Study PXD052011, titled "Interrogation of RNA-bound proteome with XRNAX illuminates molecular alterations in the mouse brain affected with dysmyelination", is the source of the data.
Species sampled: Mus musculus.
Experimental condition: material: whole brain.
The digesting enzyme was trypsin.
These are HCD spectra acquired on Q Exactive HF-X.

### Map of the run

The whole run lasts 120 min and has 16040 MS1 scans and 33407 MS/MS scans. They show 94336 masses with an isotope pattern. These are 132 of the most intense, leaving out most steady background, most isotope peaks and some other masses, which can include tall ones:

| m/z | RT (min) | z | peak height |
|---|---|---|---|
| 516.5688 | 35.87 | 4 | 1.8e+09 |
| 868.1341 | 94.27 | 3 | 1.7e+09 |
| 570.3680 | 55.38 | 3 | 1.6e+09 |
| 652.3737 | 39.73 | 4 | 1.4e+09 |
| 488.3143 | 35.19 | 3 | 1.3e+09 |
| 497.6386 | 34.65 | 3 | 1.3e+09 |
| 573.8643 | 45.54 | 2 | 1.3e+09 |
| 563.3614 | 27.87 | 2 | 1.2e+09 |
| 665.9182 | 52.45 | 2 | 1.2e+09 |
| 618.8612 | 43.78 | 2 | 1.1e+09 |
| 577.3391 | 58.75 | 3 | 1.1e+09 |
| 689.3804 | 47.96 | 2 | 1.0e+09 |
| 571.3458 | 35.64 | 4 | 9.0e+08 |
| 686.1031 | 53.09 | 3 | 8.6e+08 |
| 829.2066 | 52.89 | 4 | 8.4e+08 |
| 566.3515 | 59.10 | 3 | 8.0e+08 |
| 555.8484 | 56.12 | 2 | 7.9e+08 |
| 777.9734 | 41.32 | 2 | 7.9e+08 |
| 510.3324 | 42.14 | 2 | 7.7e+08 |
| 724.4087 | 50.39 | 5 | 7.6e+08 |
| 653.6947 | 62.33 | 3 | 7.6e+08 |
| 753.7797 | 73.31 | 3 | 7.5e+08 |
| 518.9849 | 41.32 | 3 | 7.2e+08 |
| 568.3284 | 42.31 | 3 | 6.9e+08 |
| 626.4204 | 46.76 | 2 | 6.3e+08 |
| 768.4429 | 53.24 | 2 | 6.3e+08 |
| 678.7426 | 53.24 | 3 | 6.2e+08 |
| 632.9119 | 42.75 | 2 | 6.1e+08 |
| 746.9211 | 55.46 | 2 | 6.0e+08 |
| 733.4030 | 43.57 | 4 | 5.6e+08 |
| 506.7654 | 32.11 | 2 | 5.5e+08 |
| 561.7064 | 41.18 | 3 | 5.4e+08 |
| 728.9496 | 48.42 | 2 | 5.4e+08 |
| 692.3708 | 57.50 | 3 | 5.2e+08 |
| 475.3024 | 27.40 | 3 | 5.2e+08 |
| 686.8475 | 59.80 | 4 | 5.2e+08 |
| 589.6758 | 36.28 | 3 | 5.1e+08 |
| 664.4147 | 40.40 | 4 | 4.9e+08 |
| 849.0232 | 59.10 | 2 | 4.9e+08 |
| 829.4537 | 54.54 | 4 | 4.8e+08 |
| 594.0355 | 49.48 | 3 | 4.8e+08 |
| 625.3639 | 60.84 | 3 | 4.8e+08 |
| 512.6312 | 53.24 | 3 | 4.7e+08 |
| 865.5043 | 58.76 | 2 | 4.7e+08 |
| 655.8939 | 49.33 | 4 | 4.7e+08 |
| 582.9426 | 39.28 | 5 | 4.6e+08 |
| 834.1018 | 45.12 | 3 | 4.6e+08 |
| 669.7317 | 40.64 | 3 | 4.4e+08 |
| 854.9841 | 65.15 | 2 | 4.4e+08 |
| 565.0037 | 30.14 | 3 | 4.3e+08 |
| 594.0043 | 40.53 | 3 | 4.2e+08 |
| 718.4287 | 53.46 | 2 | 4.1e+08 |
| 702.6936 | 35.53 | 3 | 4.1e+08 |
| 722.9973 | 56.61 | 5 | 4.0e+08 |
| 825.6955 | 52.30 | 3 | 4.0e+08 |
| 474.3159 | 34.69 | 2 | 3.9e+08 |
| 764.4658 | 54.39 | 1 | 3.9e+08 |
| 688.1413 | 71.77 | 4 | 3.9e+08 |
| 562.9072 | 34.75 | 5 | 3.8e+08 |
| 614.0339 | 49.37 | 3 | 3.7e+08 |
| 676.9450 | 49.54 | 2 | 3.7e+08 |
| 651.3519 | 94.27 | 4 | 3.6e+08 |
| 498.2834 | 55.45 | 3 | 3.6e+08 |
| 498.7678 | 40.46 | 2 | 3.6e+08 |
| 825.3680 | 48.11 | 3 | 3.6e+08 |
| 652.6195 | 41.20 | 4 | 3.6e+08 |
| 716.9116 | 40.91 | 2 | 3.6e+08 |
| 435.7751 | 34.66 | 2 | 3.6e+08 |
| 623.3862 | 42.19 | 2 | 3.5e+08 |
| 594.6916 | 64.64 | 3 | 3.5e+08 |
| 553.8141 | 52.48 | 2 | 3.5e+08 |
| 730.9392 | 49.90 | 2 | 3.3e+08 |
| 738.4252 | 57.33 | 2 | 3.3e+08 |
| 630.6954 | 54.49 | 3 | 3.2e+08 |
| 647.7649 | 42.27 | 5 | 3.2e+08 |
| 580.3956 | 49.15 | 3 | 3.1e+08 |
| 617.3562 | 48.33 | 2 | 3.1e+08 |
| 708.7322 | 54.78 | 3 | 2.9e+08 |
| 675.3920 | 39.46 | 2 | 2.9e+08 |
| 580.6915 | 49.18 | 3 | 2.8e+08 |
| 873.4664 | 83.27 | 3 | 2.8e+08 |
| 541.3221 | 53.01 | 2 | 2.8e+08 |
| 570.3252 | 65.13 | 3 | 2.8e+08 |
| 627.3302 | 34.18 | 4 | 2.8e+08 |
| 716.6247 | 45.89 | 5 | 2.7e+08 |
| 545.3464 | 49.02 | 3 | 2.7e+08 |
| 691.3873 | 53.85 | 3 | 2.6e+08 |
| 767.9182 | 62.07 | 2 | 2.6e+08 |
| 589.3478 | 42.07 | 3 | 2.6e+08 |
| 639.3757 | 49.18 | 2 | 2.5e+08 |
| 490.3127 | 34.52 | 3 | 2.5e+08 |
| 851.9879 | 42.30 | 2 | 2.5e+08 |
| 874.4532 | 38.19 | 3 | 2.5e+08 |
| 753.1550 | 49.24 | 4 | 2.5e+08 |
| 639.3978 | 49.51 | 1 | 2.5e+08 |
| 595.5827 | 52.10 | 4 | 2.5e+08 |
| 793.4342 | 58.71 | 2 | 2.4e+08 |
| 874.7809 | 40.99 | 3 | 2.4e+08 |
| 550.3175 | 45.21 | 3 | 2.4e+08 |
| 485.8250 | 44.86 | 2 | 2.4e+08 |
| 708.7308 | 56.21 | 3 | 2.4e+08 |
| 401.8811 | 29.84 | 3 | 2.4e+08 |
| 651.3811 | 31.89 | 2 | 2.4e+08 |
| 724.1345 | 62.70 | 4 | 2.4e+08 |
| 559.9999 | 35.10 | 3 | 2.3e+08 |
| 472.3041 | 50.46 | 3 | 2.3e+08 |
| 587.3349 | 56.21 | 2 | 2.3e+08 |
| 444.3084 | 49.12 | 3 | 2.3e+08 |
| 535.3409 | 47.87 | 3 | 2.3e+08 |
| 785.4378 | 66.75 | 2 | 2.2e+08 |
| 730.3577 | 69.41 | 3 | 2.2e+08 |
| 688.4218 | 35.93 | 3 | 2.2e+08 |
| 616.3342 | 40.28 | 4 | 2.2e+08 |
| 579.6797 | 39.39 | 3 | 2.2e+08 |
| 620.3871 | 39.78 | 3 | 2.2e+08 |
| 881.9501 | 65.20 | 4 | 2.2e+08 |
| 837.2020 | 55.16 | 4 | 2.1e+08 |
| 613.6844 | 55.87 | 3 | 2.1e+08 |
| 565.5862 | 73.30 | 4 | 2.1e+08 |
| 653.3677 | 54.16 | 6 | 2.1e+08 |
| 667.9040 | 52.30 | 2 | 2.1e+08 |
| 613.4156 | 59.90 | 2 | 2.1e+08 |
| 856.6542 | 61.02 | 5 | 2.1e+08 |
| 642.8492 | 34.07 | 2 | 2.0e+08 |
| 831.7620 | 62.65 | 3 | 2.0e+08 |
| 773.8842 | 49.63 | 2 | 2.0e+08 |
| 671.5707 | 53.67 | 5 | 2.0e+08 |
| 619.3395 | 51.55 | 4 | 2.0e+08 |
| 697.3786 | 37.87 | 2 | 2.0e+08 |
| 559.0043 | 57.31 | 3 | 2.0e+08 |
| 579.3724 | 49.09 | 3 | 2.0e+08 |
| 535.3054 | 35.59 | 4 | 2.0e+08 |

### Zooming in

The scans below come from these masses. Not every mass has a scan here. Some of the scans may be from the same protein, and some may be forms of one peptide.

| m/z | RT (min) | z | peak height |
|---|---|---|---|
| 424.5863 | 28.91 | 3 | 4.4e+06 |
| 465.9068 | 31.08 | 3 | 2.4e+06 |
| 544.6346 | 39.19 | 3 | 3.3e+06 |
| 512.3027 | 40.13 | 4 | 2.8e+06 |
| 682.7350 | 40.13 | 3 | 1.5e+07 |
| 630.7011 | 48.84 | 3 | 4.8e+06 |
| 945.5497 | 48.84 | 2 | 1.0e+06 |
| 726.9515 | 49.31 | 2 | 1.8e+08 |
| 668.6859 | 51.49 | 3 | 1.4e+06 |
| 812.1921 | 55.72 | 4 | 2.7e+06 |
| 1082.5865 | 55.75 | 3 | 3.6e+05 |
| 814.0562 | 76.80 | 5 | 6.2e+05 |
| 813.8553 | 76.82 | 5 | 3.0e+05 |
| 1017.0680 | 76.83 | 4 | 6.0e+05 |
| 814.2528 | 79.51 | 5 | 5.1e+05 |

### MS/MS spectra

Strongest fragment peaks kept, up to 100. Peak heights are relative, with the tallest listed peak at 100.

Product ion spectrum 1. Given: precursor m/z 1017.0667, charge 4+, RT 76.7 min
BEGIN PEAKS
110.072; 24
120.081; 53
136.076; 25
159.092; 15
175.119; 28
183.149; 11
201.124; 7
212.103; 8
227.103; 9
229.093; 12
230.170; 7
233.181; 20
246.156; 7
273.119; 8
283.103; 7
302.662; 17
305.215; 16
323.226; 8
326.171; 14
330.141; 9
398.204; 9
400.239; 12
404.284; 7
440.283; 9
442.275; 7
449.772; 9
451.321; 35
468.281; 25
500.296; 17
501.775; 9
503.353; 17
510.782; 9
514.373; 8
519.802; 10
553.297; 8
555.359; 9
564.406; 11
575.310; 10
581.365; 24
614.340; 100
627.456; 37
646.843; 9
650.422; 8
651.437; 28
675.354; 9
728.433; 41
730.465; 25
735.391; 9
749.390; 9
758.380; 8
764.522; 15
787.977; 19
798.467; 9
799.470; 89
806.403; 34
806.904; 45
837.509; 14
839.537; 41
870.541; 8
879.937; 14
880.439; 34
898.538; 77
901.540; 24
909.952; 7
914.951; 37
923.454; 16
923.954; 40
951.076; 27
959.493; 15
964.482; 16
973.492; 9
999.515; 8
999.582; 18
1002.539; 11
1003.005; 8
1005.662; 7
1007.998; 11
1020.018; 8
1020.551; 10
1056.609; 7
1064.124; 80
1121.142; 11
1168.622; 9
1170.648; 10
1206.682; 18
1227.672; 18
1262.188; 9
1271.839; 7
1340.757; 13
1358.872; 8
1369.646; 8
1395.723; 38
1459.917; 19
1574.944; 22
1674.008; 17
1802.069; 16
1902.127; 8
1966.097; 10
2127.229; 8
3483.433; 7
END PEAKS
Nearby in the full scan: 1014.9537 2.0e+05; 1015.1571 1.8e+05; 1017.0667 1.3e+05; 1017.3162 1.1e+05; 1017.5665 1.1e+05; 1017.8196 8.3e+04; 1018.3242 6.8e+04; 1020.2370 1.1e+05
Fragment assignments:
immonium F: 120.081
immonium Y: 136.076
y1+: 175.119
internal VT: 201.124
internal NP: 212.103
internal PE: 227.103
internal NN: 229.093
internal TGN: 273.119
tag ion: 305.215
internal PEV: 326.171
internal TGNG: 330.141
a1+: 440.283
b1+: 468.281
y4+: 514.373
internal PEVQV: 553.297
b2+: 581.365
y5+: 627.456
b3+: 728.433
y10++: 730.465
y11++: 787.977
b4+: 799.470
y12++: 837.509
y7+: 839.537
a5+: 870.541
b5+: 898.538
y13++: 901.540
y14++: 951.076
b6+: 999.582
b7+: 1056.609
y16++: 1064.124
y17++: 1121.142
b8+: 1170.648
y19++: 1206.682
b9+: 1227.672
y20-NH3++: 1262.188
y8+: 1271.839
b10+: 1340.757
y9+: 1358.872
y10+: 1459.917
y11+: 1574.944
y12+: 1674.008
y13+: 1802.069
y16+: 2127.229
Putative IDs:
  [TMTpro]-YLFAVTGNGLANQGNNPEVQVDTSK[TMTpro]PDILILR - very high, 99%
From: Glypican-4 (Gpc4, P51655)

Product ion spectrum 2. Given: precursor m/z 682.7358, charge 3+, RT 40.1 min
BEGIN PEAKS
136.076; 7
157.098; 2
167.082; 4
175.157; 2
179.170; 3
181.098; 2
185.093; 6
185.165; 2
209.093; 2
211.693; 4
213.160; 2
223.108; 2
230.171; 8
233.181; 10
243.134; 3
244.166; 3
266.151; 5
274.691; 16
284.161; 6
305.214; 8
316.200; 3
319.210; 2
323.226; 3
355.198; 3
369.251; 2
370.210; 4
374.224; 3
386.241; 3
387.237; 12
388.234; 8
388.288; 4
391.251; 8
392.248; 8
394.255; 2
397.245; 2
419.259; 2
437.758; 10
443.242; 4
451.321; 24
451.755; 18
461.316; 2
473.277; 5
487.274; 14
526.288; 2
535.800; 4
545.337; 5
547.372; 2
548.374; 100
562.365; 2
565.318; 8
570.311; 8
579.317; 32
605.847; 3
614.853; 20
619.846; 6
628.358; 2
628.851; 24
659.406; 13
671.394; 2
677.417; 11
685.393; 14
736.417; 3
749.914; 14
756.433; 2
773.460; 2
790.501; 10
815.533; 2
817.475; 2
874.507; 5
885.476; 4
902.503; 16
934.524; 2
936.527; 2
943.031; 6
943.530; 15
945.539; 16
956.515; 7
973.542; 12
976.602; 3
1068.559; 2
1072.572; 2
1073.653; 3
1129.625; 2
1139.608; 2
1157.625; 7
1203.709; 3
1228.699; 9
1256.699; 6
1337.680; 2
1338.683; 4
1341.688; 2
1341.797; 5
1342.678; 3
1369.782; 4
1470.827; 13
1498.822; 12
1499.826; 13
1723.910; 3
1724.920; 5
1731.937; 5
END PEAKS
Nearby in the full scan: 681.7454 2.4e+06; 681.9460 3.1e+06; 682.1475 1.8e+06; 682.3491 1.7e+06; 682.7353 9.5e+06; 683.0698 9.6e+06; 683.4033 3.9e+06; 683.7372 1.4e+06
Fragment assignments:
internal PS-CO: 157.098
internal PS-H2O: 167.082
internal PS: 185.093
internal VL-CO: 185.165
internal VL: 213.160
internal LE: 243.134
internal PSV-H2O: 266.151
y2++: 274.691
internal PSV: 284.161
tag ion: 305.214
internal APSV: 355.198
b4++: 387.237
internal PSVL: 397.245
b5-NH3++: 443.242
y1+: 451.321
b5++: 451.755
b1+: 461.316
b6++: 487.274
internal PSVLE: 526.288
b7++: 535.800
b2-NH3+: 545.337
y2+: 548.374
b2+: 562.365
b8-H2O++: 570.311
b8++: 579.317
b9-H2O++: 619.846
b9++: 628.851
y3-H2O+: 659.406
y3+: 677.417
b10++: 685.393
b11++: 749.914
b4-NH3+: 756.433
b4+: 773.460
y4+: 790.501
a5+: 874.507
b5-NH3+: 885.476
b5+: 902.503
a6+: 945.539
b6-NH3+: 956.515
b6+: 973.542
y6+: 976.602
y7+: 1073.653
a8+: 1129.625
b8-H2O+: 1139.608
b8+: 1157.625
a9+: 1228.699
b9+: 1256.699
b10+: 1369.782
a11+: 1470.827
b11+: 1498.822
b11+ 13C: 1499.826
Putative IDs:
  [TMTpro]-RTPNEAPSVLEPK[TMTpro] - very high, 99%
From: Arginine/serine-rich protein PNISR (Pnisr, A2AJT4)

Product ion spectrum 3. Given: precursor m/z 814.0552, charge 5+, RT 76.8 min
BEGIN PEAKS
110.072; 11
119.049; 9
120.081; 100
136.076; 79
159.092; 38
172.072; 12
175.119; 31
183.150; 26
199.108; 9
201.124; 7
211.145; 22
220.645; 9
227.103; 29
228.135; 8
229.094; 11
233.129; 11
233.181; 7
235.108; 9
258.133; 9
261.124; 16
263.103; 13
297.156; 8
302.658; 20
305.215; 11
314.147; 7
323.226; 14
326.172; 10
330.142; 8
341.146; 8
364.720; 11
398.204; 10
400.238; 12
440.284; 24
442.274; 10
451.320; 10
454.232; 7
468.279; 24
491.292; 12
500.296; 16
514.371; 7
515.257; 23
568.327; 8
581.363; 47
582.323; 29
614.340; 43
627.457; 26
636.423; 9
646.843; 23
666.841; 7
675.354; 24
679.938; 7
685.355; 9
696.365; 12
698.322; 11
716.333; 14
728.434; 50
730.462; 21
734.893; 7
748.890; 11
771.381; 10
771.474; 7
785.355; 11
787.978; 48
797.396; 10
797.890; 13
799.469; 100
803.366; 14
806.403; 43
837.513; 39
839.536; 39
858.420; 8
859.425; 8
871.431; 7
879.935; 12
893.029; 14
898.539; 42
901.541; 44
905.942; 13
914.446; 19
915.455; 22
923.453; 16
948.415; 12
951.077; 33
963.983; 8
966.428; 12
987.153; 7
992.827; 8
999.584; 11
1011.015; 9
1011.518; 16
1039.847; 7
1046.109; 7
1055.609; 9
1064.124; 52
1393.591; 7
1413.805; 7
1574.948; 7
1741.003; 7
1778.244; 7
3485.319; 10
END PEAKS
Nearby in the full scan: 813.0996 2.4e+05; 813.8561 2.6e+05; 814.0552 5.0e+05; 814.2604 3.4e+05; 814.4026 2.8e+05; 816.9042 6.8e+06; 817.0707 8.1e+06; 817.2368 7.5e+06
Fragment assignments:
immonium F: 120.081
immonium Y: 136.076
internal GN: 172.072
y1+: 175.119
internal PE-CO: 199.108
internal VT: 201.124
internal PE: 227.103
internal VQ: 228.135
internal NN: 229.094
tag ion: 305.215
internal ANQ: 314.147
internal PEV: 326.172
internal TGNG: 330.142
internal NPE: 341.146
a1+: 440.284
internal PEVQ: 454.232
b1+: 468.279
y4+: 514.371
b2+: 581.363
y5+: 627.457
y8++: 636.423
y9++: 679.938
b3+: 728.434
y10++: 730.462
a4+: 771.474
y11++: 787.978
b4+: 799.469
y12++: 837.513
y7+: 839.536
y13-NH3++: 893.029
b5+: 898.539
y13++: 901.541
y14++: 951.077
b6+: 999.584
y16-NH3++: 1055.609
y16++: 1064.124
y11+: 1574.948
Putative IDs:
  [TMTpro]-YLFAVTGNGLANQGNNPEVQVDTSK[TMTpro]PDILILR via the M+1 peak - high, 85%
From: Glypican-4 (Gpc4, P51655)

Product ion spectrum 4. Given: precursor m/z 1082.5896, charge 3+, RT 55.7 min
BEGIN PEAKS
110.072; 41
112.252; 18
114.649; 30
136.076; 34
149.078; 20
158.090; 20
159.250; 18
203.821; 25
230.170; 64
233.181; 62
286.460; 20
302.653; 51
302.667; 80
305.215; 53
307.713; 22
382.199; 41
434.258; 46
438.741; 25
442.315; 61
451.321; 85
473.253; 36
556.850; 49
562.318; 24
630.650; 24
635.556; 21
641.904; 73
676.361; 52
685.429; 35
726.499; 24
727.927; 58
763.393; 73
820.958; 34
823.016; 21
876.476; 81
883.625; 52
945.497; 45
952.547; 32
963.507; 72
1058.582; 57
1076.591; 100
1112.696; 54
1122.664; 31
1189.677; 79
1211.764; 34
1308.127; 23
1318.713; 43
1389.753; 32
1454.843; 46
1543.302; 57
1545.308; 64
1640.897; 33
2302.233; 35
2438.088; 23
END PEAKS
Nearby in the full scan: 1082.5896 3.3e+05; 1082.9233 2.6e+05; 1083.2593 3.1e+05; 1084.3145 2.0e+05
Fragment assignments:
tag ion: 305.215
b1+: 434.258
y2++: 442.315
y1+: 451.321
y4++: 556.850
b2+: 562.318
y6++: 641.904
b3+: 676.361
y8++: 727.927
b4+: 763.393
y10++: 820.958
b5+: 876.476
y2+: 883.625
b6-H2O+: 945.497
b6+: 963.507
b7-H2O+: 1058.582
b7+: 1076.591
y4+: 1112.696
b8+: 1189.677
y5+: 1211.764
b9+: 1318.713
b10+: 1389.753
y8+: 1454.843
y10+: 1640.897
Putative IDs:
  [TMTpro]-EQNSLSLLEASEADGDAVNDK[TMTpro]K[TMTpro] - very high, 99%
From: a variant or close relative of Arginine/serine-rich protein PNISR (Pnisr, A2AJT4)

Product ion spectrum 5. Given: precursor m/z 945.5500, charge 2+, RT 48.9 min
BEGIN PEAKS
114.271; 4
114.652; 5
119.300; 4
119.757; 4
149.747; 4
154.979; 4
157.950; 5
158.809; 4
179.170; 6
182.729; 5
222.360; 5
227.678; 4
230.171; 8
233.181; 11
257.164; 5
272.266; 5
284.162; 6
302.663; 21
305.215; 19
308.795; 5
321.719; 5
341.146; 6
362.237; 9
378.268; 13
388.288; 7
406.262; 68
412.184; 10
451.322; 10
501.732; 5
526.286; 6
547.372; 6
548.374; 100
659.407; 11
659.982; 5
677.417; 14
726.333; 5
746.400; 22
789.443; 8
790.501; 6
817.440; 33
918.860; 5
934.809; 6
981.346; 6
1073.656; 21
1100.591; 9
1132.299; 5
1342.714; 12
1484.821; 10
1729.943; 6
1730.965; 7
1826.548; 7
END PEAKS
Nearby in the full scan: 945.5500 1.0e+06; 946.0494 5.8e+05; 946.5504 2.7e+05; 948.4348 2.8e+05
Against scan 2, the neutral mass is about 156.10 Da lighter. Recurring here: scan 2's y1+, y2+, y3+, y4+ and y7+. Moved by the same mass: scan 2's b2+ to 406.262 (b1+ here), b5+ to 746.400 (b4+ here), b6+ to 817.440 (b5+ here), b9+ to 1100.591 (b8+ here), b11+ to 1342.714 (b10+ here).
Fragment assignments:
internal PSV: 284.162
tag ion: 305.215
internal PNE: 341.146
a1+: 378.268
b1+: 406.262
internal PNEA: 412.184
y1+: 451.322
internal PSVLE: 526.286
y2+: 548.374
y3-H2O+: 659.407
y3+: 677.417
b4+: 746.400
a5+: 789.443
y4+: 790.501
b5+: 817.440
y7+: 1073.656
b8+: 1100.591
b10+: 1342.714
y11+: 1484.821
Putative IDs:
  [TMTpro]-TPNEAPSVLEPK[TMTpro] - very high, 99%
From: Arginine/serine-rich protein PNISR (Pnisr, A2AJT4)

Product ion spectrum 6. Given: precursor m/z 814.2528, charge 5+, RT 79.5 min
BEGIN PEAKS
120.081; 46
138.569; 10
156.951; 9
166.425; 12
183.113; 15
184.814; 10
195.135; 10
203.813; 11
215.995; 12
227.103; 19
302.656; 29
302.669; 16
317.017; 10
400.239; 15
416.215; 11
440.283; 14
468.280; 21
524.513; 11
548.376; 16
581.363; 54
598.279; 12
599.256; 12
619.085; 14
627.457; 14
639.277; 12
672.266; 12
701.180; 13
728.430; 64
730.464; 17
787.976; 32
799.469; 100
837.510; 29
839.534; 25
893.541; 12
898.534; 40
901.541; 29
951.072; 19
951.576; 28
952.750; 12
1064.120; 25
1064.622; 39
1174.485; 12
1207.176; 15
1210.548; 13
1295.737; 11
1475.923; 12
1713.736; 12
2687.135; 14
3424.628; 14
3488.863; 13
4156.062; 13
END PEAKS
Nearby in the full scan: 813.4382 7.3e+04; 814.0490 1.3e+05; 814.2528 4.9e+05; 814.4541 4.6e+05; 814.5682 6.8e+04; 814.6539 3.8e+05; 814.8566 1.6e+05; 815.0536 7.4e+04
Fragment assignments:
immonium F: 120.081
internal PE: 227.103
a1+: 440.283
b1+: 468.280
b2+: 581.363
y5+: 627.457
b3+: 728.430
y10++: 730.464
y11++: 787.976
b4+: 799.469
y12++: 837.510
y7+: 839.534
b5+: 898.534
y13++: 901.541
y14++: 951.072
y14++ 13C: 951.576
y16++: 1064.120
y16++ 13C: 1064.622
Putative IDs:
  [TMTpro]-YLFAVTGN[Deamidated]GLANQGNNPEVQVDTSK[TMTpro]PDILILR via the M+1 peak - very low, 30%
  [TMTpro]-YLFAVTGNGLANQGN[Deamidated]NPEVQVDTSK[TMTpro]PDILILR via the M+1 peak - very low, 20%
  [TMTpro]-YLFAVTGNGLANQGNN[Deamidated]PEVQVDTSK[TMTpro]PDILILR via the M+1 peak - very low, 20%
  [TMTpro]-YLFAVTGNGLANQGNNPEVQVDTSK[TMTpro]PDILILR via the M+2 peak - very low, 5%
From: Glypican-4 (Gpc4, P51655), if the peptide is right

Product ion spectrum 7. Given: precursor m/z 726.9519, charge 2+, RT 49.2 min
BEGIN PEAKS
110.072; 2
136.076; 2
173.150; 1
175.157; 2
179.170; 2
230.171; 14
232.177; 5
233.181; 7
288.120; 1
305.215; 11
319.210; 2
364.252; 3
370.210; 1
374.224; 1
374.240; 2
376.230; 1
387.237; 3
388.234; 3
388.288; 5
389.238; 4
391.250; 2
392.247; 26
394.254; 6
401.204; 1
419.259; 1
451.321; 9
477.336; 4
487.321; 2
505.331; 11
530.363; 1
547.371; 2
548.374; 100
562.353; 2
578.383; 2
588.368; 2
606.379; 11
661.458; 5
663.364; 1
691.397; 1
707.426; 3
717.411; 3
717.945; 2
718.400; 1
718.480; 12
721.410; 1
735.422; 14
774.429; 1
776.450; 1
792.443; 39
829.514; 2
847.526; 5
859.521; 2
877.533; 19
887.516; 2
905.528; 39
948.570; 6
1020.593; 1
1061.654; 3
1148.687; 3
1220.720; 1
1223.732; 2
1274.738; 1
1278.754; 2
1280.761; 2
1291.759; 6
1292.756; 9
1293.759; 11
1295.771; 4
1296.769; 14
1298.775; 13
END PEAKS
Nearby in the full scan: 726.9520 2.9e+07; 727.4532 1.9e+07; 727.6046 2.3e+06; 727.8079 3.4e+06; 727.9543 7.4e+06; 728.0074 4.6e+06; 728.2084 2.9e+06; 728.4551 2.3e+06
Fragment assignments:
tag ion: 305.215
a1+: 364.252
b1+: 392.247
internal ALDT: 401.204
y1+: 451.321
a2+: 477.336
b2-H2O+: 487.321
b2+: 505.331
y2-H2O+: 530.363
y2+: 548.374
prec-H2O++: 717.945
y5-H2O+: 859.521
y5+: 877.533
b6-H2O+: 887.516
b6+: 905.528
y6+: 948.570
y7+: 1061.654
Putative IDs:
  [TMTpro]-SLALDTPK[TMTpro] - low, 40%

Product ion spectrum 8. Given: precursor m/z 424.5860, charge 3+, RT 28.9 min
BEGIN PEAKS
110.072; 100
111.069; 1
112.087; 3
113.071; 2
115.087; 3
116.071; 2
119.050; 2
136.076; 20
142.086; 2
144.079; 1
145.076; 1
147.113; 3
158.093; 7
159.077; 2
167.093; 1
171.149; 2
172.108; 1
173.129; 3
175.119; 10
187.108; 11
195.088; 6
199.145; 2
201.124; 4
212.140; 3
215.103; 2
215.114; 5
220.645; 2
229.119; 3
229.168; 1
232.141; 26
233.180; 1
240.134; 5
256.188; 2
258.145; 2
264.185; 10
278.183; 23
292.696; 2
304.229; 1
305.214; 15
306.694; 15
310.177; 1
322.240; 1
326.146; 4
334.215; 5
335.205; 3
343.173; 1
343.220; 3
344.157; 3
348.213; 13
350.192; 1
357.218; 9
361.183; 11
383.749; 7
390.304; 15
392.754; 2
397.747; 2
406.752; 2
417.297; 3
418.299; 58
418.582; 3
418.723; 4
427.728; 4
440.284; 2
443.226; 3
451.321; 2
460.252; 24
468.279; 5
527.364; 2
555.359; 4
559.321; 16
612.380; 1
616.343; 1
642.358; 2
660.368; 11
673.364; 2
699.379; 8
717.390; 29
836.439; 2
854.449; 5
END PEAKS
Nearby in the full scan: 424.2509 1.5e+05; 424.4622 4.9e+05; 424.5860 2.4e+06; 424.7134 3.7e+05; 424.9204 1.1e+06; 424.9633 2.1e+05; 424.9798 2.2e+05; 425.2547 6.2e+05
Fragment assignments:
immonium H: 110.072
immonium R-NH3: 112.087
y1-NH3+: 158.093
internal GT: 159.077
internal HG-CO: 167.093
internal VV-CO: 171.149
internal TV-CO: 173.129
y1+: 175.119
internal HG: 195.088
internal VV: 199.145
internal TV: 201.124
y2-NH3+: 215.114
internal VE: 229.119
y2+: 232.141
internal GTV-H2O: 240.134
internal GTV: 258.145
b2++: 278.183
tag ion: 305.214
b3++: 306.694
y3-H2O+: 343.173
y3-NH3+: 344.157
b4-H2O++: 348.213
y7-H2O++: 350.192
b4++: 357.218
y3+: 361.183
a1+: 390.304
b5-H2O++: 397.747
b5++: 406.752
b1+: 418.299
prec-H2O+++: 418.582
y8-H2O++: 418.723
y8++: 427.728
y4-NH3+: 443.226
y4+: 460.252
a2+: 527.364
b2+: 555.359
y5+: 559.321
b3+: 612.380
y6-H2O+: 642.358
y6+: 660.368
y7-H2O+: 699.379
y7+: 717.390
y8-H2O+: 836.439
y8+: 854.449
Putative IDs:
  [TMTpro]-LHGTVVEGR - very high, 99%
From: RNA binding protein fox-1 homolog 1 (Rbfox1, Q9JJ43) (or a close relative)

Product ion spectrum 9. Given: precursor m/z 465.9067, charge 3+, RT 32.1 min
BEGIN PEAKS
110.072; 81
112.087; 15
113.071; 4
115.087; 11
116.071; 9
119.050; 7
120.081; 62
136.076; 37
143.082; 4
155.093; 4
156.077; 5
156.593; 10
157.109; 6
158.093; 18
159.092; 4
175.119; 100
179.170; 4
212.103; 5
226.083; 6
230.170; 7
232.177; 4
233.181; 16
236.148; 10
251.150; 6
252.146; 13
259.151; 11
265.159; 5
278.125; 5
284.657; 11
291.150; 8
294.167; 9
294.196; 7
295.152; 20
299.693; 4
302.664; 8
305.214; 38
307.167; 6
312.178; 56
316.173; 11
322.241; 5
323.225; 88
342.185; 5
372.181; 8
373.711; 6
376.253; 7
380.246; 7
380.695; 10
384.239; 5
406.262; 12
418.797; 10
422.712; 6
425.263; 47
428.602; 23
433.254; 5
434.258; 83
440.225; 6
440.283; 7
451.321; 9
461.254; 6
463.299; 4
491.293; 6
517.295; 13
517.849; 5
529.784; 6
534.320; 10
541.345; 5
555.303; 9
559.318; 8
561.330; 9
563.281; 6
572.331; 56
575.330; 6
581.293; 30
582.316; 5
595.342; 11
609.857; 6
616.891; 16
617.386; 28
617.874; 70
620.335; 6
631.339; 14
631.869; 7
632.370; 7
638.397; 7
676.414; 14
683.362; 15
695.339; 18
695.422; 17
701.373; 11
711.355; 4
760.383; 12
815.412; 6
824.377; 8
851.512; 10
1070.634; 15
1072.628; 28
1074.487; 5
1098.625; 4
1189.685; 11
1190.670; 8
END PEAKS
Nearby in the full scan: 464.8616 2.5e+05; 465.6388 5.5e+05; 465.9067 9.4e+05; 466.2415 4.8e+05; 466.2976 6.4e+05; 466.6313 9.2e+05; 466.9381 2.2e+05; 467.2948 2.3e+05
Fragment assignments:
immonium H: 110.072
immonium R-NH3: 112.087
immonium F: 120.081
y2++: 156.593
y1-H2O+: 157.109
y1-NH3+: 158.093
y1+: 175.119
internal IH: 251.150
y2-H2O+: 294.167
y2-NH3+: 295.152
tag ion: 305.214
y2+: 312.178
y5-H2O++: 342.185
a1+: 406.262
y3+: 425.263
b1+: 434.258
b2-CH4SO+: 517.295
y4-NH3+: 555.303
b2-H2O+: 563.281
y4+: 572.331
b2+: 581.293
b3-CH4SO+: 631.339
y5-H2O+: 683.362
b3+: 695.339
y5+: 701.373
b4-CH4SO+: 760.383
y6+: 815.412
b4+: 824.377
Putative IDs:
  [TMTpro]-EM[Oxidation]NEFIHR - very high, 99%
From: Arginine/serine-rich protein PNISR (Pnisr, A2AJT4)

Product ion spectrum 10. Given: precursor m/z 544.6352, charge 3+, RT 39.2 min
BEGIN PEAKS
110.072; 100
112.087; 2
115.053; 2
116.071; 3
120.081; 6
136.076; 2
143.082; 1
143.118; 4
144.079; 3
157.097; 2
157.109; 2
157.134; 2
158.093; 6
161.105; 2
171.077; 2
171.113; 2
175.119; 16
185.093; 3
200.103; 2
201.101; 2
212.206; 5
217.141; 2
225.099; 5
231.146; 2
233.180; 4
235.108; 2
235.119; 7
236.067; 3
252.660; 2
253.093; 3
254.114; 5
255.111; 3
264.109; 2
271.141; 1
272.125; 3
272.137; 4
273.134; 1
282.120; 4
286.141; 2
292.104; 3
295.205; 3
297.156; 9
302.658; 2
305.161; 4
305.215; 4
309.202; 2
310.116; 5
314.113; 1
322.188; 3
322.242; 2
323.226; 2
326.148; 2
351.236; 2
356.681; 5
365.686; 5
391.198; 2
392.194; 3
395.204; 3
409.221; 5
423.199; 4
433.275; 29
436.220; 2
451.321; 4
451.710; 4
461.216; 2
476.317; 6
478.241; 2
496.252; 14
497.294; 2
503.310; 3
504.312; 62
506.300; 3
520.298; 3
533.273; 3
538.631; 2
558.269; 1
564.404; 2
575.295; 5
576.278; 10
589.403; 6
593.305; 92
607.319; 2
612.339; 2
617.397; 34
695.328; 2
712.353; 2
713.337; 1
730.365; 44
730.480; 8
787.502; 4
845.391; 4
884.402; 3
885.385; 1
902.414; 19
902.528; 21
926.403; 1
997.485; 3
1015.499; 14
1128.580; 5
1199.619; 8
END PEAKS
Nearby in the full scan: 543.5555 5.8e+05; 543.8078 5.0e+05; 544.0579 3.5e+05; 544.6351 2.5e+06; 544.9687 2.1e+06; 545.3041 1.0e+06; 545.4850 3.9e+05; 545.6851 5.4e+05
Fragment assignments:
immonium H: 110.072
immonium R-NH3: 112.087
immonium F: 120.081
internal LG-CO: 143.118
internal PS-CO: 157.097
y1-H2O+: 157.109
y1-NH3+: 158.093
internal LG: 171.113
y1+: 175.119
internal PS: 185.093
internal DH-CO: 225.099
internal SF: 235.108
internal HP: 235.119
internal DH: 253.093
internal PSS-H2O: 254.114
internal PSS: 272.125
internal LGD: 286.141
y5++: 297.156
y2-NH3+: 305.161
tag ion: 305.215
internal GDH: 310.116
y2+: 322.188
y6-H2O++: 356.681
y6++: 365.686
y3-NH3+: 392.194
y3+: 409.221
y7++: 423.199
b1+: 433.275
y8++: 451.710
a2+: 476.317
y4-H2O+: 478.241
y4+: 496.252
b2+: 504.312
b7++: 520.298
prec-H2O+++: 538.631
y5-H2O+: 575.295
y5-NH3+: 576.278
a3+: 589.403
y5+: 593.305
b9++: 612.339
b3+: 617.397
y6-H2O+: 712.353
y6-NH3+: 713.337
y6+: 730.365
b4+: 730.480
b5+: 787.502
y7+: 845.391
y8-H2O+: 884.402
y8-NH3+: 885.385
y8+: 902.414
b6+: 902.528
y9-H2O+: 997.485
y9+: 1015.499
y10+: 1128.580
y11+: 1199.619
Putative IDs:
  [TMTpro]-QAILGDHPSSFR - very high, 99%
From: Heterogeneous nuclear ribonucleoprotein L-like (Hnrnpll, Q921F4)

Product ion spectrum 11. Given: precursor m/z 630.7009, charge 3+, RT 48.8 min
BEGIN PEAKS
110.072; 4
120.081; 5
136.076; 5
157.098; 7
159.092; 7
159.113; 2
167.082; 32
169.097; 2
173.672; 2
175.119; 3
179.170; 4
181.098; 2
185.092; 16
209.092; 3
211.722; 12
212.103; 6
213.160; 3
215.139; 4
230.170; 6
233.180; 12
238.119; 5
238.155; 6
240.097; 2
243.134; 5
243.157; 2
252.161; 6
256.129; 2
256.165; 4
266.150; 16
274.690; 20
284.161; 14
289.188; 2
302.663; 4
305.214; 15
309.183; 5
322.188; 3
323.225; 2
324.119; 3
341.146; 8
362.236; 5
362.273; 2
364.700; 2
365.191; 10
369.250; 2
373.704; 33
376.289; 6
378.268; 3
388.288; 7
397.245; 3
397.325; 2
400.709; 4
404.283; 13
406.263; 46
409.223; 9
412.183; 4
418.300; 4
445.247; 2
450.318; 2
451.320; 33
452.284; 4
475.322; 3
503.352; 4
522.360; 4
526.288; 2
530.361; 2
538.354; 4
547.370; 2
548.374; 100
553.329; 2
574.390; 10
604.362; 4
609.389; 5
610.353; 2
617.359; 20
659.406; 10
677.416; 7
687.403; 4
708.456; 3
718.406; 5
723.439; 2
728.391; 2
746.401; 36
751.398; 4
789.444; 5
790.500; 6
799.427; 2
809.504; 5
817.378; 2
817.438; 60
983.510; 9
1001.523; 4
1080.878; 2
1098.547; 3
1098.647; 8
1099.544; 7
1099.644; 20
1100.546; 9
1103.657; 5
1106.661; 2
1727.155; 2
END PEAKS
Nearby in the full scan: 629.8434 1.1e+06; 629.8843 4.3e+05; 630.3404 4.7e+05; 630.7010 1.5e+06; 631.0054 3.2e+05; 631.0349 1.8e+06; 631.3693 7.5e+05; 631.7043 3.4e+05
Same neutral mass as scan 5, in a different charge state and at about the same time. Recurring here: that scan's b1+, b4+, b5+, y1+, y2+, y3+ and y4+.
Fragment assignments:
internal PS-CO: 157.098
internal PS-H2O: 167.082
internal AP: 169.097
internal PS: 185.092
internal PN: 212.103
internal VL: 213.160
internal LE-CO: 215.139
internal APS-H2O: 238.119
internal LE: 243.134
internal APS: 256.129
internal PSV-H2O: 266.150
y2++: 274.690
internal PSV: 284.161
tag ion: 305.214
internal PNE: 341.146
a1+: 378.268
internal PSVL: 397.245
b1+: 406.263
internal PNEA: 412.183
y1+: 451.320
a2+: 475.322
internal PSVLE: 526.288
y2-H2O+: 530.361
y2+: 548.374
b3+: 617.359
y3-H2O+: 659.406
y3+: 677.416
a4+: 718.406
b4-H2O+: 728.391
b4+: 746.401
a5+: 789.444
y4+: 790.500
b5-H2O+: 799.427
b5+: 817.438
b7-H2O+: 983.510
b7+: 1001.523
Putative IDs:
  [TMTpro]-TPNEAPSVLEPK[TMTpro] - very high, 99%
From: Arginine/serine-rich protein PNISR (Pnisr, A2AJT4)

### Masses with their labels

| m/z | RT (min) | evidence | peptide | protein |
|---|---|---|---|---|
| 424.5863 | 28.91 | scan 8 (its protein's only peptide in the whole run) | [TMTpro]-LHGTVVEGR | Rbfox1 (or a close relative) (rests on one peptide) |
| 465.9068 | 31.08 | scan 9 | [TMTpro]-EM[Oxidation]NEFIHR | Pnisr |
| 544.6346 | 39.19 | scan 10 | [TMTpro]-QAILGDHPSSFR | Hnrnpll |
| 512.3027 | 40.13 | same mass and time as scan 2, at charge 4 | [TMTpro]-RTPNEAPSVLEPK[TMTpro] | Pnisr |
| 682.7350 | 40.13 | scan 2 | [TMTpro]-RTPNEAPSVLEPK[TMTpro] | Pnisr |
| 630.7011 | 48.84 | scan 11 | [TMTpro]-TPNEAPSVLEPK[TMTpro] | Pnisr |
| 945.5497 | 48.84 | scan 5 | [TMTpro]-TPNEAPSVLEPK[TMTpro] | Pnisr |
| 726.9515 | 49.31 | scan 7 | [TMTpro]-SLALDTPK[TMTpro] (only a guess) | - |
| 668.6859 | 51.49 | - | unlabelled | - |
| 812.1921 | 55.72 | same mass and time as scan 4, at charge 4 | [TMTpro]-EQNSLSLLEASEADGDAVNDK[TMTpro]K[TMTpro] | a variant or close relative of Pnisr |
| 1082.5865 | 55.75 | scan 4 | [TMTpro]-EQNSLSLLEASEADGDAVNDK[TMTpro]K[TMTpro] | a variant or close relative of Pnisr |
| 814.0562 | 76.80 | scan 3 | [TMTpro]-YLFAVTGNGLANQGNNPEVQVDTSK[TMTpro]PDILILR via the M+1 peak | Gpc4 |
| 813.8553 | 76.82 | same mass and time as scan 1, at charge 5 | [TMTpro]-YLFAVTGNGLANQGNNPEVQVDTSK[TMTpro]PDILILR | Gpc4 |
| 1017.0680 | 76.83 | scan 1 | [TMTpro]-YLFAVTGNGLANQGNNPEVQVDTSK[TMTpro]PDILILR | Gpc4 |
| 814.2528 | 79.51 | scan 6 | [TMTpro]-YLFAVTGN[Deamidated]GLANQGNNPEVQVDTSK[TMTpro]PDILILR via the M+1 peak (only a guess) | Gpc4, if the peptide is right |

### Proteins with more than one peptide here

- Scans 2, 4, 5, 9 and 11: 4 peptides of Arginine/serine-rich protein PNISR (Pnisr, A2AJT4) or of its close relatives.